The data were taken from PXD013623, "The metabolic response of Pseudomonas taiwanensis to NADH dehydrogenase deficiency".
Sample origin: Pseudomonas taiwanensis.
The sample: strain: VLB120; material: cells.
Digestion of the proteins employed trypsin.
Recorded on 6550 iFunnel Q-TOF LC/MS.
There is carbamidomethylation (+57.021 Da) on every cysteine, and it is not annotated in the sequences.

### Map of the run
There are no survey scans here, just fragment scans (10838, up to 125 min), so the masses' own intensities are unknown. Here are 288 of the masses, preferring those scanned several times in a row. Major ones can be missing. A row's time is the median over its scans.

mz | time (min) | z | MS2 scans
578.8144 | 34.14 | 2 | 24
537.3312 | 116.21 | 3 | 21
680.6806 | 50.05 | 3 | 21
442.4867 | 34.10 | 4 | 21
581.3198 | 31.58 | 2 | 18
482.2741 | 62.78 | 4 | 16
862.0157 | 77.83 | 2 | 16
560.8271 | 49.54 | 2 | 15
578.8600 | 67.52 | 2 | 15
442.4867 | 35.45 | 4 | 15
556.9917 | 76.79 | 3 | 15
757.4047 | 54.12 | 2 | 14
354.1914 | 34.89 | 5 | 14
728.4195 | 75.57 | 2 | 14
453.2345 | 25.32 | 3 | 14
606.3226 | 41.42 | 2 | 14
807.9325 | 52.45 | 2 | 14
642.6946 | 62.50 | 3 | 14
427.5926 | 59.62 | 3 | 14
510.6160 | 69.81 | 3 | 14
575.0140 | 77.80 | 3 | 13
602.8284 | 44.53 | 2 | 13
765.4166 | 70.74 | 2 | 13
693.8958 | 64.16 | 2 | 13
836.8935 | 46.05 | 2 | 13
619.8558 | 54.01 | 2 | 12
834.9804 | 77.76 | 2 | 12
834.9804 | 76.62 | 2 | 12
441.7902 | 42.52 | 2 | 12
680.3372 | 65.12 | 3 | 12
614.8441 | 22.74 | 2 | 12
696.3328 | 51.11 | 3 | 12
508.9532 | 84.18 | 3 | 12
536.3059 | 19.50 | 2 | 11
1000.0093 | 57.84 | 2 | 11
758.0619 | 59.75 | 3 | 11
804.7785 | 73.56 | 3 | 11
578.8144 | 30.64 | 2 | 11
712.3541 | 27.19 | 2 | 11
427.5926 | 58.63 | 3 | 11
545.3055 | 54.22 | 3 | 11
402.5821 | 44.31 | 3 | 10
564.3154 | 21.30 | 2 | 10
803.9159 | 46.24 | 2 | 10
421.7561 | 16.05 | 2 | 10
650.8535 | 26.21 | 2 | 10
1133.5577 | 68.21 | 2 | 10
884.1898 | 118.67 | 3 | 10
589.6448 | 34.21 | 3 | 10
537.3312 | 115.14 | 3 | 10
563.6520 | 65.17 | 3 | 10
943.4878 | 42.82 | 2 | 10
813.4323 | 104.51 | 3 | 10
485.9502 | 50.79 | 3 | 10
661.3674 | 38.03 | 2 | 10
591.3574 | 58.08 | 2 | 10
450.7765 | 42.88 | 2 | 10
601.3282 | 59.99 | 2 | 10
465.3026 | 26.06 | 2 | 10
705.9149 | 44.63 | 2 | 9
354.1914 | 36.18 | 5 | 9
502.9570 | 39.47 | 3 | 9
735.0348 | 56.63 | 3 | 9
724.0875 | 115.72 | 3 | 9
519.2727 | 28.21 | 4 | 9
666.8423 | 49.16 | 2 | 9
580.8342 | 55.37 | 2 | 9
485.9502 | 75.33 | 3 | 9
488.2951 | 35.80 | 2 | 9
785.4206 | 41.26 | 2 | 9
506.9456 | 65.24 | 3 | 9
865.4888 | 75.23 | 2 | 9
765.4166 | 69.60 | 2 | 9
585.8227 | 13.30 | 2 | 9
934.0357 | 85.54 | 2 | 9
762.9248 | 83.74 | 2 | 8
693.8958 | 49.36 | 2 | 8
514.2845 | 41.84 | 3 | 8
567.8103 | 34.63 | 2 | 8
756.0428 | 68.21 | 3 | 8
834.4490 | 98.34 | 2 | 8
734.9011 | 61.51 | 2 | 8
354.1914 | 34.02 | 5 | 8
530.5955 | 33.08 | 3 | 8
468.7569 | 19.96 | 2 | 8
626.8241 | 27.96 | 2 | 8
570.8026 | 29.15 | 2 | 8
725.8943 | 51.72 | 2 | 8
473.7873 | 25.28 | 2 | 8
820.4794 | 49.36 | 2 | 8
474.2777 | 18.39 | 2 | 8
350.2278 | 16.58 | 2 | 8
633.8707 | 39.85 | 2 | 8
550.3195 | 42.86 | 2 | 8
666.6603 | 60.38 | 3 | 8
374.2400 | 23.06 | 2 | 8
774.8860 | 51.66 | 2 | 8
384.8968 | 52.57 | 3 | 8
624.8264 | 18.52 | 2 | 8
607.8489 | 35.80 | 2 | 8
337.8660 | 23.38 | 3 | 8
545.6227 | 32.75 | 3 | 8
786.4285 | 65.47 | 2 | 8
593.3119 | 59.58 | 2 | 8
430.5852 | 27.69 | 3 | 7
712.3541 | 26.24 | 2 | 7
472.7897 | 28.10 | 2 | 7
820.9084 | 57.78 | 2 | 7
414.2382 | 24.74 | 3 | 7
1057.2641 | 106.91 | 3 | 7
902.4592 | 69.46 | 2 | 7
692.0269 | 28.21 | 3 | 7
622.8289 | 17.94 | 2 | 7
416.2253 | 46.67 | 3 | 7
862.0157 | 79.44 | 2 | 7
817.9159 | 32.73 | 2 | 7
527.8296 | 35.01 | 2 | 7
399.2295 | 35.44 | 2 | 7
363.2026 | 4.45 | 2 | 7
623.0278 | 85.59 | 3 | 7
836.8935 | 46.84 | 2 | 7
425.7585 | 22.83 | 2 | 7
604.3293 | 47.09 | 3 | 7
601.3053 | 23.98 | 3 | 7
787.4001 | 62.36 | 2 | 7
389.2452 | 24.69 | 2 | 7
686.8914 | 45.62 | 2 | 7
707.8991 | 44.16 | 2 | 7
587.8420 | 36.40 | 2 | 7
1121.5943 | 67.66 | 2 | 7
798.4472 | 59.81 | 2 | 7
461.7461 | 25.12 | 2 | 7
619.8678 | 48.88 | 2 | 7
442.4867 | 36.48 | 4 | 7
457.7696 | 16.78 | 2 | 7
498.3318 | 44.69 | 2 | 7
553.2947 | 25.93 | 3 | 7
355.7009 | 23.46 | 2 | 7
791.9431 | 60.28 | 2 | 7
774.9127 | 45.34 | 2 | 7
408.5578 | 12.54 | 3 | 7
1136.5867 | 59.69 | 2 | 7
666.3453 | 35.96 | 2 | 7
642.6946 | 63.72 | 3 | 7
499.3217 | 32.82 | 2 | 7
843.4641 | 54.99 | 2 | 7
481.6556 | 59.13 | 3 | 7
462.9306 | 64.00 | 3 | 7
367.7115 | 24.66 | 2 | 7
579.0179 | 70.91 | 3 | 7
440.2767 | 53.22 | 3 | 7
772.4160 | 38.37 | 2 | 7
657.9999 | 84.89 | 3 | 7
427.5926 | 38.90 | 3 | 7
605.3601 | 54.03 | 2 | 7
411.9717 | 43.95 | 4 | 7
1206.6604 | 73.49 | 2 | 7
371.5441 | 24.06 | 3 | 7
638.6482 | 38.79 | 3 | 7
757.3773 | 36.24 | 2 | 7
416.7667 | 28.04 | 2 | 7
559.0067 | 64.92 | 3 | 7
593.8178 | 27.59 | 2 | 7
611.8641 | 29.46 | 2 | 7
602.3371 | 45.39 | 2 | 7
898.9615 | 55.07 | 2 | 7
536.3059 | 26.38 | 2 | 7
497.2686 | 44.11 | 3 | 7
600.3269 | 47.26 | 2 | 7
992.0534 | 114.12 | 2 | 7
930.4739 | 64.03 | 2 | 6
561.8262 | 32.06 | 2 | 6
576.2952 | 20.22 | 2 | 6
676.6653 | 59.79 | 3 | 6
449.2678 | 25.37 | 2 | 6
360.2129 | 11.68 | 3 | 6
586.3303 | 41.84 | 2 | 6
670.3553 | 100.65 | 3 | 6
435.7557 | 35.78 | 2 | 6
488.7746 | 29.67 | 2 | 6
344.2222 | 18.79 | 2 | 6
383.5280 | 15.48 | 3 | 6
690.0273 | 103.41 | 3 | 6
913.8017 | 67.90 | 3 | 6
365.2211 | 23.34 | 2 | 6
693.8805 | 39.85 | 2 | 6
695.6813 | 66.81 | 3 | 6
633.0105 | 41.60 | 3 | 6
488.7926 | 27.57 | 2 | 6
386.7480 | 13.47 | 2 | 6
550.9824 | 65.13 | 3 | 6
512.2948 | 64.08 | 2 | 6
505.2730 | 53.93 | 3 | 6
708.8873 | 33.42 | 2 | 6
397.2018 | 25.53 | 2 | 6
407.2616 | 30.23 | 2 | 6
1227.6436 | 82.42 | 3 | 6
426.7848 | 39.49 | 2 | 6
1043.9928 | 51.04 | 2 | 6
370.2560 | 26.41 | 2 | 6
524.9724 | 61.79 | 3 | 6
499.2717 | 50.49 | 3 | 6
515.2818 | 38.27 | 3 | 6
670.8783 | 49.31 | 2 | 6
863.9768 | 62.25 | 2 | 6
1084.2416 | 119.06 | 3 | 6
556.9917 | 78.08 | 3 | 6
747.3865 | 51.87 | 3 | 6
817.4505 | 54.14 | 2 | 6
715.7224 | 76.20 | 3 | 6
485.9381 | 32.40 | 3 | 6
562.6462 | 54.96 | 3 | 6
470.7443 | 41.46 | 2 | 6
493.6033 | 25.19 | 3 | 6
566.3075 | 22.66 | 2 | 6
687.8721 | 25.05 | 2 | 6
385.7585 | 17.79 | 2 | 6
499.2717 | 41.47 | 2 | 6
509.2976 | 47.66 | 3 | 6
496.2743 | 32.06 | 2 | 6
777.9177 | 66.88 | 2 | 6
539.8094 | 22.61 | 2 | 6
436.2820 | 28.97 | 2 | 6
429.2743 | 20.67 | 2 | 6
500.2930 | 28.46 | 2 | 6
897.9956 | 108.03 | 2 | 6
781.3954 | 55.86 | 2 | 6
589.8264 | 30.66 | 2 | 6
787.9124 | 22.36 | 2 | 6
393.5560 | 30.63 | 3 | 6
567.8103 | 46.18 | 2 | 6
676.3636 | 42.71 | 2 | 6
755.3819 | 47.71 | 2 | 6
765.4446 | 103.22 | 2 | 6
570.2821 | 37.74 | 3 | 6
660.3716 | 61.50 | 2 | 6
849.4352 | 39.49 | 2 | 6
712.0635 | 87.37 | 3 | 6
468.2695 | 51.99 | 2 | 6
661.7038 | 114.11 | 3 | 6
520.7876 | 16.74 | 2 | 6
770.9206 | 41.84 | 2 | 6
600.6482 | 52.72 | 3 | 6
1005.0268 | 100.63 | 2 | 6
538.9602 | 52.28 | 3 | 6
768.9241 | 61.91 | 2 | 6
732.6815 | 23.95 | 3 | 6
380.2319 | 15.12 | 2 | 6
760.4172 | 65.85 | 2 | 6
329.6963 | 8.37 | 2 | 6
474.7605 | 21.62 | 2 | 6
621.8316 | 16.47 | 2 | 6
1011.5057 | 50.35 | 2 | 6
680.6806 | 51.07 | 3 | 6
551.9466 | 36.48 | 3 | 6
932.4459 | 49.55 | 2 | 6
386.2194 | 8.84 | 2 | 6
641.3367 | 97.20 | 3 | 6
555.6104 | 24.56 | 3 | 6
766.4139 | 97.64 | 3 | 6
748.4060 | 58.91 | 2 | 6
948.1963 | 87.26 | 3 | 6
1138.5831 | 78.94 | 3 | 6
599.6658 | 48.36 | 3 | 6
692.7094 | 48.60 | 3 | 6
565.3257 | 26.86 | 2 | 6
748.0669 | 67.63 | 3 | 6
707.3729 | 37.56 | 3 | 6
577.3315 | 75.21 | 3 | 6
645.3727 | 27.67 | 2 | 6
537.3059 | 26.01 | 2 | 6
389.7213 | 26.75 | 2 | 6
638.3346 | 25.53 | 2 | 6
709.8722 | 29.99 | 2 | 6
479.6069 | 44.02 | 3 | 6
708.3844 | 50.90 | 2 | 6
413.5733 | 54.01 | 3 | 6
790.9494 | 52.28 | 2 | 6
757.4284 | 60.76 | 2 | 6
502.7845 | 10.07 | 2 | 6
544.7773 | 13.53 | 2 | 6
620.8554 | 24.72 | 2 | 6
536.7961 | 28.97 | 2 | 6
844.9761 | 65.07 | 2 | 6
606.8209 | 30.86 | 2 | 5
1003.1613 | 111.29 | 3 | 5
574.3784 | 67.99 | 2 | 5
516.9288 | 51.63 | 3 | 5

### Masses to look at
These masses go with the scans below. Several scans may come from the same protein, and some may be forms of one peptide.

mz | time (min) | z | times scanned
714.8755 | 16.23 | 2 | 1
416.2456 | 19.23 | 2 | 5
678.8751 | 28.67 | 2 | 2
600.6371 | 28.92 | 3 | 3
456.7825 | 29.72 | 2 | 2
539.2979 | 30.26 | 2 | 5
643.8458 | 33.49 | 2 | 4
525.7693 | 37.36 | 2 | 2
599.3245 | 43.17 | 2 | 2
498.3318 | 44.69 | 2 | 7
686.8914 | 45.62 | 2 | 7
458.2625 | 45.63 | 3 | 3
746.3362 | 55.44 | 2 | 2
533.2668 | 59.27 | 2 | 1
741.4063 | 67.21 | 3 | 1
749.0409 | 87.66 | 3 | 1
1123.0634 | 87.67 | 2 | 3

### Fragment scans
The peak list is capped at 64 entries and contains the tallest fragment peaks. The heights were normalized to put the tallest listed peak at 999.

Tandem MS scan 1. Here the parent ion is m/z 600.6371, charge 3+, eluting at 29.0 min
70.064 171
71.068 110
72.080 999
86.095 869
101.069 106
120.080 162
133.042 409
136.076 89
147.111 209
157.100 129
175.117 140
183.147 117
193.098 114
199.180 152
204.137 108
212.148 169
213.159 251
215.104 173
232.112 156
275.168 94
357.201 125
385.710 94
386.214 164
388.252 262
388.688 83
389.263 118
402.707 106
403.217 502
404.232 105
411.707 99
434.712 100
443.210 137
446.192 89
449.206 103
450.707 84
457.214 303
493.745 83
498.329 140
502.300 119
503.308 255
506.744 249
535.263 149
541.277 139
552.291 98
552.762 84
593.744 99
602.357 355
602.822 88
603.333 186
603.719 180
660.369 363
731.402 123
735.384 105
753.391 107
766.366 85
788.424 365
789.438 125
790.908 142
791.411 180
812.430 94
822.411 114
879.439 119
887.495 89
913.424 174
Candidates:
- EQRPELCVGAGTVLDR 0.90
Interpreted peaks: 72.08 (Imm-V), 86.10 (Imm-L/I), 133.04 (Imm-C(cam)), 788.42 (y8), 660.37 (y6), 457.21 (b7++), 213.16 (internal-VL), 506.74 (b8++), 913.42 (b7), 70.06 (Imm-P), 386.21 (a3), 535.26 (b9++), 175.12 (y1), 357.20 (y7-H2O++), 731.40 (y7), 502.30 (y4), 753.39 (b6), 735.38 (b6-H2O), 385.71 (y8-H2O++), 887.50 (y9)

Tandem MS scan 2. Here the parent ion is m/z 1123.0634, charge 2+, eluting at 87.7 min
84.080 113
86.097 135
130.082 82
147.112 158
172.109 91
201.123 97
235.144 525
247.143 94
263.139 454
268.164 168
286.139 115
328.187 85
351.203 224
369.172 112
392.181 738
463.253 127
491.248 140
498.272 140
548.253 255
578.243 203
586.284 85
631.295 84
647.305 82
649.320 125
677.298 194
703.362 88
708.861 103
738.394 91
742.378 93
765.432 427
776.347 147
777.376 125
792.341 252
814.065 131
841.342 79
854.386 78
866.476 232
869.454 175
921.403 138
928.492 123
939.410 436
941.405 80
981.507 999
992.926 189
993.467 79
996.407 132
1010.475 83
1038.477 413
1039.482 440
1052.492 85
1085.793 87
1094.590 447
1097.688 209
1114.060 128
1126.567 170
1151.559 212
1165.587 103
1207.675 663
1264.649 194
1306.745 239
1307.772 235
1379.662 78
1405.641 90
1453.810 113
Candidates:
- VYEVGEDFVLIDTPGLFGFK 0.99
Interpreted peaks: 981.51 (y9), 392.18 (b3), 1207.68 (y11), 235.14 (a2), 263.14 (b2), 1094.59 (y10), 1039.48 (b9 isotope), 939.41 (b8), 765.43 (y7), 1038.48 (b9), 792.34 (b7), 1306.75 (y12), 866.48 (y8), 351.20 (y3), 1151.56 (b10), 1264.65 (b11), 268.16 (internal-PGL), 147.11 (y1), 491.25 (b4), 498.27 (y4), 921.40 (b8-H2O), 86.10 (Imm-L/I), 1114.06 (parent-H2O++), 463.25 (a4), 286.14 (internal-EVG), 84.08 (Imm-K-NH3), 1453.81 (y13), 247.14 (internal-FV), 1379.66 (b12)

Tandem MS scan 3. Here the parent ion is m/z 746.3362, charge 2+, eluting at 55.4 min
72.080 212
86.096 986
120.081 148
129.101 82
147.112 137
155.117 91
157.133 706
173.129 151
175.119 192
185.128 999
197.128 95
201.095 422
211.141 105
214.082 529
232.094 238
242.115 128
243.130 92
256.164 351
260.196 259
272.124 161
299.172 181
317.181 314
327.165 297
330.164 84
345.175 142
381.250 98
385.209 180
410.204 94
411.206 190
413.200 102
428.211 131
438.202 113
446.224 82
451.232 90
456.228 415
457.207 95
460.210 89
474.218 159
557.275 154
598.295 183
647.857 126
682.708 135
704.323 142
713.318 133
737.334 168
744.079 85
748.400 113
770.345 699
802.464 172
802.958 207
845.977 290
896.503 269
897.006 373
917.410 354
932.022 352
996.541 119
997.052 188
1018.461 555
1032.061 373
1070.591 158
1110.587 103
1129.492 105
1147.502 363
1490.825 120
Candidates:
- GSSLETFGDFFER 0.99
Interpreted peaks: 86.10 (Imm-L/I), 770.35 (y6), 1018.46 (y8), 214.08 (b3-H2O), 1147.50 (y9), 917.41 (y7), 317.18 (a4), 327.17 (b4-H2O), 232.09 (b3), 175.12 (y1), 598.30 (y4), 737.33 (parent-H2O++), 474.22 (b5), 120.08 (Imm-F), 345.18 (b4), 704.32 (b7-H2O), 713.32 (y5), 1129.49 (y9-H2O), 451.23 (y3), 330.16 (internal-SLE), 446.22 (a5)

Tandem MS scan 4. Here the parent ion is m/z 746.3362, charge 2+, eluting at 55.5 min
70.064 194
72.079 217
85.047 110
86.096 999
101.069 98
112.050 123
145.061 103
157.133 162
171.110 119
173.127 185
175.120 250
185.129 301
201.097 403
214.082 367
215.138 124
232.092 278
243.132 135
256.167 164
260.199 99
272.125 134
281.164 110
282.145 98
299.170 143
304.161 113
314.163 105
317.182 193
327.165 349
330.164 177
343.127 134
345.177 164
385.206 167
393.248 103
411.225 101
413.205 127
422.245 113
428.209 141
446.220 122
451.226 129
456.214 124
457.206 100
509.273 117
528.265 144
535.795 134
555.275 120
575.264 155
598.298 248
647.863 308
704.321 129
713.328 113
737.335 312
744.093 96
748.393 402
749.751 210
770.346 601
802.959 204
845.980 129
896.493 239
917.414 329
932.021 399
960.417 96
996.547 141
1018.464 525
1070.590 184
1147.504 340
Same precursor as scan 3 and at about the same time. Shared peaks include that scan's y1, y3, y4, y5, y6, y7, y8 and y9.
Candidates:
- GSSLETFGDFFER 0.99
Interpreted peaks: 86.10 (Imm-L/I), 770.35 (y6), 1018.46 (y8), 214.08 (b3-H2O), 327.17 (b4-H2O), 1147.50 (y9), 917.41 (y7), 737.34 (parent-H2O++), 232.09 (b3), 175.12 (y1), 598.30 (y4), 317.18 (a4), 330.16 (internal-SLE), 345.18 (b4), 575.26 (b6), 243.13 (internal-LE), 451.23 (y3), 704.32 (b7-H2O), 215.14 (internal-LE-CO), 456.21 (b5-H2O), 713.33 (y5), 304.16 (y2), 145.06 (b2)

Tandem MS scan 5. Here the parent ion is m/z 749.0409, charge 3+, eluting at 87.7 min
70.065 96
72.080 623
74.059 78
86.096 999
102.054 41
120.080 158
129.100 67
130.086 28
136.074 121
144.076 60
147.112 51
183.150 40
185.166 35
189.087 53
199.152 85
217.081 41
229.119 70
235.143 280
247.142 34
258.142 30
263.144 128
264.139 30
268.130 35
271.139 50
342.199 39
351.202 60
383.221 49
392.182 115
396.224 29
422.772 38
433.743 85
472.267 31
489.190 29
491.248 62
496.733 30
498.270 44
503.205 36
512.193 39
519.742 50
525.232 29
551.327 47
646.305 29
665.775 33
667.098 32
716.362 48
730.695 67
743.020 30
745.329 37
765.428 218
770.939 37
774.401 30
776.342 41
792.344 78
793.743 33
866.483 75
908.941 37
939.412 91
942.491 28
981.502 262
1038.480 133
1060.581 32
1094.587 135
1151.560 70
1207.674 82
The same neutral mass as scan 2, in a different charge state and at about the same time. Shared peaks include that scan's y1, y3, y4, y7, y8, y9, y10 and y11.
Candidates:
- VYEVGEDFVLIDTPGLFGFK 0.90
Interpreted peaks: 86.10 (Imm-L/I), 72.08 (Imm-V), 235.14 (a2), 981.50 (y9), 765.43 (y7), 120.08 (Imm-F), 1094.59 (y10), 1038.48 (b9), 263.14 (b2), 136.07 (Imm-Y), 392.18 (b3), 70.07 (Imm-P), 939.41 (b8), 433.74 (y8++), 1207.67 (y11), 792.34 (b7), 74.06 (y1++), 866.48 (y8), 1151.56 (b10), 229.12 (internal-EV), 491.25 (b4), 351.20 (y3), 189.09 (internal-DT-CO), 147.11 (y1), 383.22 (y7++), 498.27 (y4), 217.08 (internal-DT), 102.05 (Imm-E), 247.14 (internal-FV), 130.09 (y1-NH3)

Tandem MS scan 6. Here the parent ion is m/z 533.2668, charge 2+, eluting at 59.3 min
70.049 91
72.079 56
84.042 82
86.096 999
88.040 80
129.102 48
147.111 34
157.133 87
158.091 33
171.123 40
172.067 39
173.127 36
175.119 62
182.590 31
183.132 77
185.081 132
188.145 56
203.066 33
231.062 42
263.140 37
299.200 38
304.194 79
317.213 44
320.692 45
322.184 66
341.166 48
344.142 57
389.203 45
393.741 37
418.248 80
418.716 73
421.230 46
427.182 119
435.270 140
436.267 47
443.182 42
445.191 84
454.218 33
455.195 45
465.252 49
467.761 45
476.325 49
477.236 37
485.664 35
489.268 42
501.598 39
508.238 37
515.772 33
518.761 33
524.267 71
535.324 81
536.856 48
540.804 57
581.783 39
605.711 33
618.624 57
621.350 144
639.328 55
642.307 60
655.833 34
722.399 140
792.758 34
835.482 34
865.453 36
Candidates:
- DDLTWLFR 0.99
Interpreted peaks: 86.10 (Imm-L/I), 621.35 (y4), 435.27 (y3), 722.40 (y5), 427.18 (b4-H2O), 445.19 (b4), 88.04 (a1), 418.25 (y6++), 524.27 (parent-H2O++), 322.18 (y2), 175.12 (y1), 344.14 (b3), 231.06 (b2), 835.48 (y6), 203.07 (a2), 158.09 (y1-NH3)

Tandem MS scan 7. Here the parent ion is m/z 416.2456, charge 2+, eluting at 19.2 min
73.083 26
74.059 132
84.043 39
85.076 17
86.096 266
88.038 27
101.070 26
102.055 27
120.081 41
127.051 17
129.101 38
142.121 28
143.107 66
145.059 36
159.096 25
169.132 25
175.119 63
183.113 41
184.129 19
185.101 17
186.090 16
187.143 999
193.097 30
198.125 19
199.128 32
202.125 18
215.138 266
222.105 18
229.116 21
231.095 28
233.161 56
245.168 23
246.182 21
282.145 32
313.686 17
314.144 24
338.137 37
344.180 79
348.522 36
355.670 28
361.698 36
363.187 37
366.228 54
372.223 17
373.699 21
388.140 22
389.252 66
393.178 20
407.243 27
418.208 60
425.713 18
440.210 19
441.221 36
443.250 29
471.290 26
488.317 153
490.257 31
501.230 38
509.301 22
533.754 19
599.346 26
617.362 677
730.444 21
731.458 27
Candidates:
- TLEVTLR 0.99
Interpreted peaks: 187.14 (a2), 617.36 (y5), 86.10 (Imm-L/I), 215.14 (b2), 488.32 (y4), 74.06 (a1), 344.18 (b3), 389.25 (y3), 175.12 (y1), 84.04 (Imm-E-H2O), 443.25 (b4), 407.24 (parent-H2O++), 102.06 (Imm-E), 599.35 (y5-H2O), 471.29 (y4-NH3), 730.44 (y6), 229.12 (internal-EV), 372.22 (y3-NH3)

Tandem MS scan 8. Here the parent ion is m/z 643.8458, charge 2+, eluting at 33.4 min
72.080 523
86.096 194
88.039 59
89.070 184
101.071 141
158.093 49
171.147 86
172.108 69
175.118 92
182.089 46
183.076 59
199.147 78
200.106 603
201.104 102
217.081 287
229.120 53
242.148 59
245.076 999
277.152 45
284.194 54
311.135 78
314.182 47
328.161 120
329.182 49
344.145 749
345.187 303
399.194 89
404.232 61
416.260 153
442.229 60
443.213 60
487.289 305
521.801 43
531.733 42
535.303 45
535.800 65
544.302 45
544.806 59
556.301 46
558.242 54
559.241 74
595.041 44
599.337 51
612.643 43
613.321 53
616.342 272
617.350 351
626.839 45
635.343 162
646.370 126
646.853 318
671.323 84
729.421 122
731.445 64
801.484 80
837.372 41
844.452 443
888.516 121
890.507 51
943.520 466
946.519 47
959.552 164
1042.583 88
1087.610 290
Candidates:
- AQQASALTLLDR 0.90
Interpreted peaks: 200.11 (b2), 617.35 (y5), 1087.61 (y10), 86.10 (Imm-L/I), 959.55 (y9), 635.34 (parent-NH3++), 101.07 (Imm-Q), 888.52 (y8), 328.16 (b3), 175.12 (y1), 399.19 (b4), 801.48 (y7), 311.14 (b3-NH3), 172.11 (a2), 535.80 (y10-NH3++), 88.04 (Imm-D), 183.08 (b2-NH3), 544.81 (y10++ isotope), 599.34 (y11-H2O++), 158.09 (y1-NH3), 182.09 (b2-H2O), 544.30 (y10++), 535.30 (y10-H2O++)

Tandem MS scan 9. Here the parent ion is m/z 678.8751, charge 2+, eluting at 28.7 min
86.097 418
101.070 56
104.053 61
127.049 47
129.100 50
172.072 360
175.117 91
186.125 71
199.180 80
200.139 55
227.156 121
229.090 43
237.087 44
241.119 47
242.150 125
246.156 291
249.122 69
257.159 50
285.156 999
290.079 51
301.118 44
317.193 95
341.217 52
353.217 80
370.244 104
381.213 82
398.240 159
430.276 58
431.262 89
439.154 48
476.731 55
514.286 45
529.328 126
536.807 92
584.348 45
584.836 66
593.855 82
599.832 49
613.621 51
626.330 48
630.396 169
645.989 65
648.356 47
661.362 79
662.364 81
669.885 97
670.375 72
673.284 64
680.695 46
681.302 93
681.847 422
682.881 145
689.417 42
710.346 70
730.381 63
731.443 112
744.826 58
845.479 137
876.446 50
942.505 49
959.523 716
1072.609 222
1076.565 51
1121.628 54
Candidates:
- GNLINNTTVLAAR 0.99
Interpreted peaks: 285.16 (b3), 959.52 (y9), 86.10 (Imm-L/I), 172.07 (b2), 246.16 (y2), 1072.61 (y10), 630.40 (y6), 398.24 (b4), 845.48 (y8), 731.44 (y7), 370.24 (a4), 669.89 (parent-H2O++), 317.19 (y3), 536.81 (y10++), 175.12 (y1), 381.21 (b4-NH3), 670.38 (parent-NH3++), 710.35 (b7-NH3), 584.84 (y11-NH3++), 430.28 (y4), 341.22 (internal-NLI), 257.16 (a3), 942.51 (y9-NH3), 626.33 (b6), 584.35 (y11-H2O++)

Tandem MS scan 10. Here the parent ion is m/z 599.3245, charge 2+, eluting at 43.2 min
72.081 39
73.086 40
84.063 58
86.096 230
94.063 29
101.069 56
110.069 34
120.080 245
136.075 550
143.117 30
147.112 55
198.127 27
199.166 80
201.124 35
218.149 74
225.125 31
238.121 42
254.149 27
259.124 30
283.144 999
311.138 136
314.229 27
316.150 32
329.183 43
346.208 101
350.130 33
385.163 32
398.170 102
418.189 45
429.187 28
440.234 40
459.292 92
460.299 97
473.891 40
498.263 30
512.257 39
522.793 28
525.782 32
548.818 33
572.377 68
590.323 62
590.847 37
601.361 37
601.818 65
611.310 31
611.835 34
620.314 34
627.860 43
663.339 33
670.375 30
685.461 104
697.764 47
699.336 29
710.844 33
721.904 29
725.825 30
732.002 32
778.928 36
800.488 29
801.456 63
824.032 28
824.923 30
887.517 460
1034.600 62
Candidates:
- YFSDLILQAK 0.99
Interpreted peaks: 283.14 (a2), 136.08 (Imm-Y), 887.52 (y8), 120.08 (Imm-F), 86.10 (Imm-L/I), 311.14 (b2), 685.46 (y6), 398.17 (b3), 346.21 (y3), 459.29 (y4), 218.15 (y2), 572.38 (y5), 590.32 (parent-H2O++), 1034.60 (y9), 147.11 (y1), 329.18 (y3-NH3), 201.12 (y2-NH3), 316.15 (internal-SDL), 800.49 (y7)

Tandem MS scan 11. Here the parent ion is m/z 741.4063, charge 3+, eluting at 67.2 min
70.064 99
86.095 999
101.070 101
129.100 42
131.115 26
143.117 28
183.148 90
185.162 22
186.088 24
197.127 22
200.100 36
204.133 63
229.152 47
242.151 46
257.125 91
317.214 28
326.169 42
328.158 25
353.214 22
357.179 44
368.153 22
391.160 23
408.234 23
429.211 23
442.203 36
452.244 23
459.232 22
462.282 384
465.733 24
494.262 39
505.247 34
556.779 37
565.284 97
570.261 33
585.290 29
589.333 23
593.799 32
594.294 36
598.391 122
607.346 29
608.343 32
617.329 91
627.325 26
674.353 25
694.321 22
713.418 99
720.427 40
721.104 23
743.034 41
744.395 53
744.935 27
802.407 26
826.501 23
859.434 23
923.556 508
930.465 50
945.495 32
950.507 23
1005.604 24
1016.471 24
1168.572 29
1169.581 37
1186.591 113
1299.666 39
Candidates:
- LQDFLGQGAQAGIPIDPALIGK 0.99
Interpreted peaks: 86.10 (Imm-L/I), 923.56 (y9), 462.28 (y9++), 598.39 (y6), 1186.59 (b12), 101.07 (Imm-Q), 713.42 (y7), 70.06 (Imm-P), 617.33 (b5), 257.13 (internal-QGA), 204.13 (y2), 930.47 (b9), 242.15 (b2), 357.18 (b3), 326.17 (internal-PID), 129.10 (y1-H2O), 494.26 (internal-PIDPA), 1299.67 (b13), 1169.58 (b12-H2O isotope), 607.35 (internal-PIDPAL), 1168.57 (b12-H2O), 317.21 (y3), 802.41 (b7), 674.35 (b6), 186.09 (internal-GQ), 391.16 (internal-QDF), 826.50 (y8), 589.33 (a5), 859.43 (b8)

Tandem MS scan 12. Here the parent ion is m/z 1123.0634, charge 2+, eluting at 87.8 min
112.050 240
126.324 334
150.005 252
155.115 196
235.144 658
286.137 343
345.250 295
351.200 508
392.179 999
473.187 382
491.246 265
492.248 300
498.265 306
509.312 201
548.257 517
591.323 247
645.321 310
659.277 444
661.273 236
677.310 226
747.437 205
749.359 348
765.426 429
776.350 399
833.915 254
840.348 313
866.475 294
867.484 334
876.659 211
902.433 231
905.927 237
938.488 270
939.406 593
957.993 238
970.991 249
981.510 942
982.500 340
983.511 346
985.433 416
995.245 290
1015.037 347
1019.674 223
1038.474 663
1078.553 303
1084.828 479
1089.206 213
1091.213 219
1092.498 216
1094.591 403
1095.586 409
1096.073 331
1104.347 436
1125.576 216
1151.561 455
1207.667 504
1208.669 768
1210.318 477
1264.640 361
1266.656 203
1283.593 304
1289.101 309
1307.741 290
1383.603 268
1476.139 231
The same precursor as scan 2 and at about the same time. Recurring here: scan 2's b11, y3, y4, y7, y8, y9, y10 and y11.
Candidates:
- VYEVGEDFVLIDTPGLFGFK 0.99
Interpreted peaks: 392.18 (b3), 981.51 (y9), 1038.47 (b9), 235.14 (a2), 939.41 (b8), 351.20 (y3), 1207.67 (y11), 1151.56 (b10), 765.43 (y7), 1095.59 (y10 isotope), 1094.59 (y10), 1264.64 (b11), 286.14 (internal-EVG), 498.27 (y4), 866.48 (y8), 491.25 (b4), 677.31 (b6)

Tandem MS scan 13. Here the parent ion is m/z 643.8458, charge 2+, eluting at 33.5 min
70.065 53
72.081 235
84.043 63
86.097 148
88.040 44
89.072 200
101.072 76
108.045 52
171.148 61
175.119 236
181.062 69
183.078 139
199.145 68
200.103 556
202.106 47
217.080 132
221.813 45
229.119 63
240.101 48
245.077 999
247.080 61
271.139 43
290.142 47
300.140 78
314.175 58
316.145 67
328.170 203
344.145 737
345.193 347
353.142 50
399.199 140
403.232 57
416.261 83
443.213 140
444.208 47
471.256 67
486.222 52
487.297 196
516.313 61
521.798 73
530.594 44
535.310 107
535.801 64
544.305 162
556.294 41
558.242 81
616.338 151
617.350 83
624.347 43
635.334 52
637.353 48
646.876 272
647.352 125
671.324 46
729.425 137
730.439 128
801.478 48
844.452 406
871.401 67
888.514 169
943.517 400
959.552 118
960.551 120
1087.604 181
Same precursor as scan 8 and at about the same time. Shared peaks include scan 8's b4, y1, y5, y7, y8, y9, y10 and y10++.
Candidates:
- AQQASALTLLDR 0.90
Interpreted peaks: 200.10 (b2), 175.12 (y1), 1087.60 (y10), 888.51 (y8), 544.31 (y10++), 86.10 (Imm-L/I), 399.20 (b4), 183.08 (b2-NH3), 730.44 (y6), 960.55 (y9 isotope), 959.55 (y9), 535.31 (y10-H2O++), 617.35 (y5), 101.07 (Imm-Q), 535.80 (y10-NH3++), 84.04 (Imm-Q-NH3), 516.31 (y4), 403.23 (y3), 486.22 (b5), 635.33 (parent-NH3++), 801.48 (y7), 290.14 (y2), 88.04 (Imm-D)

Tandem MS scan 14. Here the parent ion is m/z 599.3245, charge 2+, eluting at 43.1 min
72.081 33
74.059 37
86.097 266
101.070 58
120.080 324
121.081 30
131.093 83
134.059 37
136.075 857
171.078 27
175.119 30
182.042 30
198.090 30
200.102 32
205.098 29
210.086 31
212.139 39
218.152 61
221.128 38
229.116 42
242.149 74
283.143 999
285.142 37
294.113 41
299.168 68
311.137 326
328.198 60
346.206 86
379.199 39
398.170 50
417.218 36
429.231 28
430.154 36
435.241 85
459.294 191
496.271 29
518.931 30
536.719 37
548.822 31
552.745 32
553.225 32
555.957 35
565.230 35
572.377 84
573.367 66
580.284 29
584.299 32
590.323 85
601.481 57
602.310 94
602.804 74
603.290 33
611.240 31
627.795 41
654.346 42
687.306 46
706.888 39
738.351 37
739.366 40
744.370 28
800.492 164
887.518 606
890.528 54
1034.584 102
The same precursor as scan 10 and at about the same time. Recurring here: that scan's b3, y2, y3, y4, y5, y7, y8 and y9.
Candidates:
- YFSDLILQAK 0.99
Interpreted peaks: 283.14 (a2), 136.08 (Imm-Y), 887.52 (y8), 311.14 (b2), 120.08 (Imm-F), 86.10 (Imm-L/I), 459.29 (y4), 800.49 (y7), 1034.58 (y9), 346.21 (y3), 590.32 (parent-H2O++), 572.38 (y5), 242.15 (internal-LQ), 218.15 (y2), 328.20 (y3-H2O), 101.07 (Imm-Q), 398.17 (b3), 229.12 (internal-DL), 739.37 (b6), 200.10 (internal-QA), 121.08 (Imm-F isotope), 429.23 (internal-SDLI)

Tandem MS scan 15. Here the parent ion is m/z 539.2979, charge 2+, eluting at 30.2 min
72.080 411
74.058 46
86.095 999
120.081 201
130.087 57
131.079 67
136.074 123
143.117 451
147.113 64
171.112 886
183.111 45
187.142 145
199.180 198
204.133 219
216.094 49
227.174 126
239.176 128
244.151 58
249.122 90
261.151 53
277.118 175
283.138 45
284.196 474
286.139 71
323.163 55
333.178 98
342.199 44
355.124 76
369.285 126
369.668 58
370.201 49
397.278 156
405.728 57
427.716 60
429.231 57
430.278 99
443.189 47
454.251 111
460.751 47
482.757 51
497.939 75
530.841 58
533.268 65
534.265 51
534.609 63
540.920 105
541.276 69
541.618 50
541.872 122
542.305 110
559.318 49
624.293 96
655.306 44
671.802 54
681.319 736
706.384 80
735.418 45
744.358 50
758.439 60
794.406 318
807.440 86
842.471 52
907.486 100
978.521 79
Candidates:
- VALIGGFSEGK 0.99
Interpreted peaks: 86.10 (Imm-L/I), 171.11 (b2), 681.32 (y7), 284.20 (b3), 143.12 (a2), 72.08 (Imm-V), 794.41 (y8), 204.13 (y2), 120.08 (Imm-F), 199.18 (internal-LI-CO), 397.28 (b4), 227.17 (internal-LI), 369.29 (a4), 454.25 (y9++), 907.49 (y9), 333.18 (y3), 624.29 (y6), 978.52 (y10), 147.11 (y1), 130.09 (y1-NH3)

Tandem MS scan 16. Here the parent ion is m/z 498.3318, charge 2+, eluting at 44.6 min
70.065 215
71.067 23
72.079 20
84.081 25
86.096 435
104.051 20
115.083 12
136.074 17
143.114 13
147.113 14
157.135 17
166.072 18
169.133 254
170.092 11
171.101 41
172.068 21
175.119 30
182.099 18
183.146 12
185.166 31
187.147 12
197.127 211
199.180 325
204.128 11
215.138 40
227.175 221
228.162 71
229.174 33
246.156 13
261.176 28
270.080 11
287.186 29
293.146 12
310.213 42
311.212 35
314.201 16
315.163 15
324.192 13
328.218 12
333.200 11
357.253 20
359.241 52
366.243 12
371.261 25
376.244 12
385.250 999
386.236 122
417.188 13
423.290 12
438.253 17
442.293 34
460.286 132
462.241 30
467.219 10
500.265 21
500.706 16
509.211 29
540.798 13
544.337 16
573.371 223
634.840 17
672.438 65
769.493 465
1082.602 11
Candidates:
- ILPVITIAR 0.99
Interpreted peaks: 385.25 (y7++), 769.49 (y7), 86.10 (Imm-L/I), 199.18 (a2), 169.13 (internal-PV-CO), 573.37 (y5), 227.18 (b2), 70.07 (Imm-P), 197.13 (internal-PV), 460.29 (y4), 672.44 (y6), 359.24 (y3), 310.21 (internal-LPV), 215.14 (internal-IT), 175.12 (y1), 287.19 (y5++), 71.07 (Imm-P isotope), 72.08 (Imm-V), 246.16 (y2), 376.24 (y7-H2O++)

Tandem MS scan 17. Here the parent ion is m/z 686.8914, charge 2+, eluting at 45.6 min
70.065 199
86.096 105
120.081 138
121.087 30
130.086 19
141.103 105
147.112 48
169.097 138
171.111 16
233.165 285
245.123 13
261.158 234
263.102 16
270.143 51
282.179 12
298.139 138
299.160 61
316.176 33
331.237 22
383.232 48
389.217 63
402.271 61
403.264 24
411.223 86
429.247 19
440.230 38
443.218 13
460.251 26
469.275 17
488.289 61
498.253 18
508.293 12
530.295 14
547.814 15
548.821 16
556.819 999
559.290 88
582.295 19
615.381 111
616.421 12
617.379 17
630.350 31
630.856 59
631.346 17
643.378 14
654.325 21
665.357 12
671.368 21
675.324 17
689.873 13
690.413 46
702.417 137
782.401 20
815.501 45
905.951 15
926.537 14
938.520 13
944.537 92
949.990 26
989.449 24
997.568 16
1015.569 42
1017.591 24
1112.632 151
Candidates:
- LFPAEISGGVAAIK 0.99
Interpreted peaks: 556.82 (y12++), 233.17 (a2), 261.16 (b2), 70.07 (Imm-P), 1112.63 (y12), 169.10 (internal-PA), 120.08 (Imm-F), 298.14 (internal-PAE), 702.42 (y8), 615.38 (y7), 141.10 (internal-PA-CO), 86.10 (Imm-L/I), 944.54 (y10), 411.22 (internal-PAEI), 402.27 (y4), 147.11 (y1), 815.50 (y9), 1015.57 (y11), 630.35 (y13++), 331.24 (y3), 671.37 (b6), 130.09 (y1-NH3), 429.25 (b4), 498.25 (internal-PAEIS), 171.11 (internal-VA), 997.57 (y11-H2O), 547.81 (y12-H2O++), 643.38 (a6), 926.54 (y10-H2O), 508.29 (y11++)

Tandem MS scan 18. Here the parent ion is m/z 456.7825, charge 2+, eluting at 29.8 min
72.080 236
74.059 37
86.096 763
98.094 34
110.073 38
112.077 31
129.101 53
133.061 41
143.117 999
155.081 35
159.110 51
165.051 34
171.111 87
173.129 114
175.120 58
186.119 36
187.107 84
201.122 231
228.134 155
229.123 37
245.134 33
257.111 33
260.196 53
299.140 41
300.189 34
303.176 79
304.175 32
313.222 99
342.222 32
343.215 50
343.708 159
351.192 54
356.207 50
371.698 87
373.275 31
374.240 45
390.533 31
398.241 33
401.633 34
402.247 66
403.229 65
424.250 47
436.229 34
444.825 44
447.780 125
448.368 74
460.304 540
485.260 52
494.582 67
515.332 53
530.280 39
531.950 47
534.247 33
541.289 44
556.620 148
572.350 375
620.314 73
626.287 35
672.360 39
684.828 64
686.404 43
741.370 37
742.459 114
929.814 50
Candidates:
- GLGLGLVQR 0.99
Interpreted peaks: 143.12 (a2), 86.10 (Imm-L/I), 572.35 (y5), 72.08 (Imm-V), 228.13 (b3), 447.78 (parent-H2O++), 742.46 (y7), 171.11 (b2), 303.18 (y2), 402.25 (y3), 175.12 (y1), 515.33 (y4), 343.22 (y6++), 398.24 (b5)

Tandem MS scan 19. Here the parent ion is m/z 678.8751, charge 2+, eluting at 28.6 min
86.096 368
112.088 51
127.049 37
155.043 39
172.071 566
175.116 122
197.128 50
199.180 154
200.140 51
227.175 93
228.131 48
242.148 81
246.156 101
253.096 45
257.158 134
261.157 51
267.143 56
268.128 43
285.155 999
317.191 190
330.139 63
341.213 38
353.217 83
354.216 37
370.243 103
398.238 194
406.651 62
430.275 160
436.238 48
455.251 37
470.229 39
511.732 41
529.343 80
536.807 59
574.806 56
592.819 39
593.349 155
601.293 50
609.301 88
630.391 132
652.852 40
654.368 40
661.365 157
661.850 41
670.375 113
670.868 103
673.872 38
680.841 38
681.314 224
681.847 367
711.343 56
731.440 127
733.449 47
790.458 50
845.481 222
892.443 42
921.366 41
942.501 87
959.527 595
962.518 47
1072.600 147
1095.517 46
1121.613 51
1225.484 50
Same precursor as scan 9 and at about the same time. Recurring here: that scan's y3, y4, y6, y7, y8, y9, y10 and y10++.
Candidates:
- GNLINNTTVLAAR 0.99
Interpreted peaks: 285.16 (b3), 959.53 (y9), 172.07 (b2), 86.10 (Imm-L/I), 845.48 (y8), 398.24 (b4), 317.19 (y3), 430.28 (y4), 593.35 (y11++), 199.18 (internal-LI-CO), 1072.60 (y10), 257.16 (a3), 630.39 (y6), 731.44 (y7), 175.12 (y1), 670.38 (parent-NH3++), 370.24 (a4), 246.16 (y2), 227.18 (internal-LI), 609.30 (b6-NH3), 942.50 (y9-NH3), 529.34 (y5), 330.14 (internal-NNT), 536.81 (y10++), 267.14 (b3-H2O), 112.09 (Imm-R-NH3), 268.13 (b3-NH3), 155.04 (b2-NH3)

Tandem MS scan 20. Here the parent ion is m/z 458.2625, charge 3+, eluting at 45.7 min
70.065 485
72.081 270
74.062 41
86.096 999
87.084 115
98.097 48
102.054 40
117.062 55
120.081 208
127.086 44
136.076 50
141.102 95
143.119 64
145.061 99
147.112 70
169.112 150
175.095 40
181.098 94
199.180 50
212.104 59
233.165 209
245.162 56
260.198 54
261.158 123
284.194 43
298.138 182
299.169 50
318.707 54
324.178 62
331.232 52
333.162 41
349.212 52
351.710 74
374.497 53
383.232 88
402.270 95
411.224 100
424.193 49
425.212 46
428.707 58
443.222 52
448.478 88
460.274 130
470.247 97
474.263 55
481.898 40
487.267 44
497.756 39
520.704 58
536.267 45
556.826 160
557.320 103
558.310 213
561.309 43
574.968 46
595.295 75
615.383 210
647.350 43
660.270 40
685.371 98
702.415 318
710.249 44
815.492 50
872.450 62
Same neutral mass as scan 17, in a different charge state and at about the same time. Shared peaks include that scan's b2, y1, y3, y4, y7, y8, y9 and y12++.
Candidates:
- LFPAEISGGVAAIK 0.99
Interpreted peaks: 86.10 (Imm-L/I), 70.07 (Imm-P), 702.42 (y8), 72.08 (Imm-V), 615.38 (y7), 233.17 (a2), 120.08 (Imm-F), 298.14 (internal-PAE), 556.83 (y12++), 261.16 (b2), 411.22 (internal-PAEI), 145.06 (internal-SG), 402.27 (y4), 351.71 (y8++), 147.11 (y1), 872.45 (b9), 260.20 (y2), 331.23 (y3), 299.17 (internal-GVAA), 815.49 (y9), 102.05 (Imm-E)

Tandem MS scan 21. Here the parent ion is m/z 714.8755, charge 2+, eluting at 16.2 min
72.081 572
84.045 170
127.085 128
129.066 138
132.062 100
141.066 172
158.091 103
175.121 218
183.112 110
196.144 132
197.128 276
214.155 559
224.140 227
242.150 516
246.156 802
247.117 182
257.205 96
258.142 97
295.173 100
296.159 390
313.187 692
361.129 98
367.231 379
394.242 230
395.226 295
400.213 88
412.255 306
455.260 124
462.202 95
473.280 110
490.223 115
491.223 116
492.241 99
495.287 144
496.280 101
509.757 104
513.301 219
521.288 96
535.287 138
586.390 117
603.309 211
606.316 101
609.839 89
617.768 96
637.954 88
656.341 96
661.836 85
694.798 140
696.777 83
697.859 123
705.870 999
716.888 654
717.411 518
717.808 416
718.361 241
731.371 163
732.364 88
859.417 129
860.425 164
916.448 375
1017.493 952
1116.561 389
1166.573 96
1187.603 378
Candidates:
- QLAVTGQQIEDAR 0.99
Interpreted peaks: 705.87 (parent-H2O++), 1017.49 (y9), 246.16 (y2), 313.19 (b3), 72.08 (Imm-V), 214.16 (a2), 242.15 (b2), 296.16 (b3-NH3), 1116.56 (y10), 1187.60 (y11), 916.45 (y8), 412.26 (b4), 395.23 (b4-NH3), 394.24 (b4-H2O), 224.14 (b2-H2O), 513.30 (b5), 175.12 (y1), 603.31 (y5), 84.05 (Imm-E-H2O), 731.37 (y6), 495.29 (b5-H2O), 490.22 (y4), 158.09 (y1-NH3), 496.28 (b5-NH3), 295.17 (b3-H2O), 1166.57 (b11-NH3)

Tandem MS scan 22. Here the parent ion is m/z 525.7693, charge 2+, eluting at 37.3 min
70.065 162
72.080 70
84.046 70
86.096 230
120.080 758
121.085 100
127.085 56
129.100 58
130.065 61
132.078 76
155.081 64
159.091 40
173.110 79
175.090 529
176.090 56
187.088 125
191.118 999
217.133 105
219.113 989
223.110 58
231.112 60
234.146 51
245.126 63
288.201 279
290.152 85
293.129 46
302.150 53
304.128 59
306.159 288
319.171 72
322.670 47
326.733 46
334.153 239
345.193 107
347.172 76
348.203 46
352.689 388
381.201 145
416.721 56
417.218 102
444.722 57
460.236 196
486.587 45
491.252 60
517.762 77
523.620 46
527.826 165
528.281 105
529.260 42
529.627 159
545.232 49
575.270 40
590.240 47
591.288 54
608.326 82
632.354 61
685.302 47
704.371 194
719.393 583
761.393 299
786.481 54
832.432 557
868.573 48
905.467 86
Candidates:
- AFAGPFGDIR 0.98
Interpreted peaks: 191.12 (a2), 219.11 (b2), 120.08 (Imm-F), 832.43 (y8), 352.69 (y6++), 761.39 (y7), 288.20 (y2), 86.10 (Imm-L/I), 704.37 (y6), 70.07 (Imm-P), 381.20 (y7++), 121.09 (Imm-F isotope), 290.15 (b3), 347.17 (b4), 155.08 (internal-GP), 416.72 (y8++), 127.09 (internal-GP-CO), 591.29 (b6), 302.15 (internal-GPF)

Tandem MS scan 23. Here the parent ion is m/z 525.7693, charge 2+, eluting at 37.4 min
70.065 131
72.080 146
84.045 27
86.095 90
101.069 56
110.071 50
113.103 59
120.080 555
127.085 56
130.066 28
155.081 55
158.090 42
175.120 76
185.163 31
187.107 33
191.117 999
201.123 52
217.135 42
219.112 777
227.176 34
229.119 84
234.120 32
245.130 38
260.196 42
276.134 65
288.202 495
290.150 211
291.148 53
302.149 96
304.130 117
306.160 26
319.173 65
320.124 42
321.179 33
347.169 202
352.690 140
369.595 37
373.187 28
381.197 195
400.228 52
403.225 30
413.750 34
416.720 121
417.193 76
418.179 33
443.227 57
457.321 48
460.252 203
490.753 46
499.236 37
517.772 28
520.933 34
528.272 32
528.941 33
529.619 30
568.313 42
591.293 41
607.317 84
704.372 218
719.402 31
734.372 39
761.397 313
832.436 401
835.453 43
The same precursor as scan 22 and at about the same time. The peaks in common include that scan's b6, y2, y6, y6++, y7, y7++, y8 and y8++.
Candidates:
- AFAGPFGDIR 0.99
Interpreted peaks: 191.12 (a2), 219.11 (b2), 120.08 (Imm-F), 288.20 (y2), 832.44 (y8), 761.40 (y7), 704.37 (y6), 290.15 (b3), 460.25 (y4), 347.17 (b4), 381.20 (y7++), 352.69 (y6++), 70.07 (Imm-P), 416.72 (y8++), 302.15 (internal-GPF), 86.10 (Imm-L/I), 229.12 (internal-DI), 607.32 (y5), 175.12 (y1), 276.13 (internal-FAG), 443.23 (y4-NH3), 127.09 (internal-GP-CO), 155.08 (internal-GP), 201.12 (internal-DI-CO), 158.09 (y1-NH3), 217.14 (internal-PF-CO), 320.12 (internal-FGD), 591.29 (b6), 245.13 (internal-PF), 403.23 (y3), 373.19 (internal-FAGP)

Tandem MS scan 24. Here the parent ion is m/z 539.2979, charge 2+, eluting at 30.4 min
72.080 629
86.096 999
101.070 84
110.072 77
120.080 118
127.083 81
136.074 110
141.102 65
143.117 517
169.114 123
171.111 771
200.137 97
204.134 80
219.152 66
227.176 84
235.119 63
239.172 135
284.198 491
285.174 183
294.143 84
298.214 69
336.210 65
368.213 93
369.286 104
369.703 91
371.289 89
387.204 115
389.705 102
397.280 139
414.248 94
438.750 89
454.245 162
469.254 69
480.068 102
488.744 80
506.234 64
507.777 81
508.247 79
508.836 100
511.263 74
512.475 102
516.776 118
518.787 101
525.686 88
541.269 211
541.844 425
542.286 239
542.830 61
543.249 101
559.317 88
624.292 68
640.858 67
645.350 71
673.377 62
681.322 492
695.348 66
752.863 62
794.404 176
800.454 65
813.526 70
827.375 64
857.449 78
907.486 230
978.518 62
Same precursor as scan 15 and at about the same time. Shared peaks include that scan's b4, y2, y6, y7, y8, y9, y9++ and y10.
Candidates:
- VALIGGFSEGK 0.99
Interpreted peaks: 86.10 (Imm-L/I), 171.11 (b2), 72.08 (Imm-V), 143.12 (a2), 681.32 (y7), 284.20 (b3), 907.49 (y9), 794.40 (y8), 454.25 (y9++), 397.28 (b4), 120.08 (Imm-F), 369.29 (a4), 227.18 (internal-LI), 204.13 (y2), 298.21 (internal-ALI), 624.29 (y6), 978.52 (y10)

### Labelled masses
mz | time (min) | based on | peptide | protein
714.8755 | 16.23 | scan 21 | QLAVTGQQIEDAR | 50S ribosome-binding GTPase (A0ABR6V3X6)
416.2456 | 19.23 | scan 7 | TLEVTLR | 2-dehydro-3-deoxy-phosphogluconate aldolase (A0ABR6V6K5)
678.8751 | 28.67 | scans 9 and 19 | GNLINNTTVLAAR | 50S ribosome-binding GTPase (A0ABR6V3X6)
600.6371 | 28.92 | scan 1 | EQRPELCVGAGTVLDR | 2-dehydro-3-deoxy-phosphogluconate aldolase (A0ABR6V6K5)
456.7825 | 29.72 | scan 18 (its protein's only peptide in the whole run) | GLGLGLVQR | SDR family oxidoreductase (A0ABR6VCL3) (rests on one peptide)
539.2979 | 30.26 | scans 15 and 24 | VALIGGFSEGK | 50S ribosome-binding GTPase (A0ABR6V3X6)
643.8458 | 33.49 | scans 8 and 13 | AQQASALTLLDR | 50S ribosome-binding GTPase (A0ABR6V3X6)
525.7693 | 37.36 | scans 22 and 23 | AFAGPFGDIR | 2-dehydro-3-deoxy-phosphogluconate aldolase (A0ABR6V6K5)
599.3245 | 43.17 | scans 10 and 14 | YFSDLILQAK | 50S ribosome-binding GTPase (A0ABR6V3X6)
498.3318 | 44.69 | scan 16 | ILPVITIAR | 2-dehydro-3-deoxy-phosphogluconate aldolase (A0ABR6V6K5)
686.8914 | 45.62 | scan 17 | LFPAEISGGVAAIK | 2-dehydro-3-deoxy-phosphogluconate aldolase (A0ABR6V6K5)
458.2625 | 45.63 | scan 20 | LFPAEISGGVAAIK | 2-dehydro-3-deoxy-phosphogluconate aldolase (A0ABR6V6K5)
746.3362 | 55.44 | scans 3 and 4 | GSSLETFGDFFER | 50S ribosome-binding GTPase (A0ABR6V3X6)
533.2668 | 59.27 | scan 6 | DDLTWLFR | 50S ribosome-binding GTPase (A0ABR6V3X6)
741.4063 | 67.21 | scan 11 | LQDFLGQGAQAGIPIDPALIGK | 50S ribosome-binding GTPase (A0ABR6V3X6)
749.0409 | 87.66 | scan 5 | VYEVGEDFVLIDTPGLFGFK | 50S ribosome-binding GTPase (A0ABR6V3X6)
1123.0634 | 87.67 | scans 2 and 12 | VYEVGEDFVLIDTPGLFGFK | 50S ribosome-binding GTPase (A0ABR6V3X6)

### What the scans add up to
- Scans 1, 7, 16, 17, 20, 22 and 23: 5 peptides of 2-dehydro-3-deoxy-phosphogluconate aldolase (HU747_07670, A0ABR6V6K5). These scans cover residues 29-37, 55-61, 74-89 and 146-169 of its 226 residues.
- Scans 2, 3, 4, 5, 6, 8, 9, 10, 11, 12, 13, 14, 15, 19, 21 and 24: 9 peptides of 50S ribosome-binding GTPase (HU747_04750, A0ABR6V3X6). These scans cover residues 10-43, 58-68, 97-116, 159-166, 316-328, 338-360 and 420-432 of its 567 residues.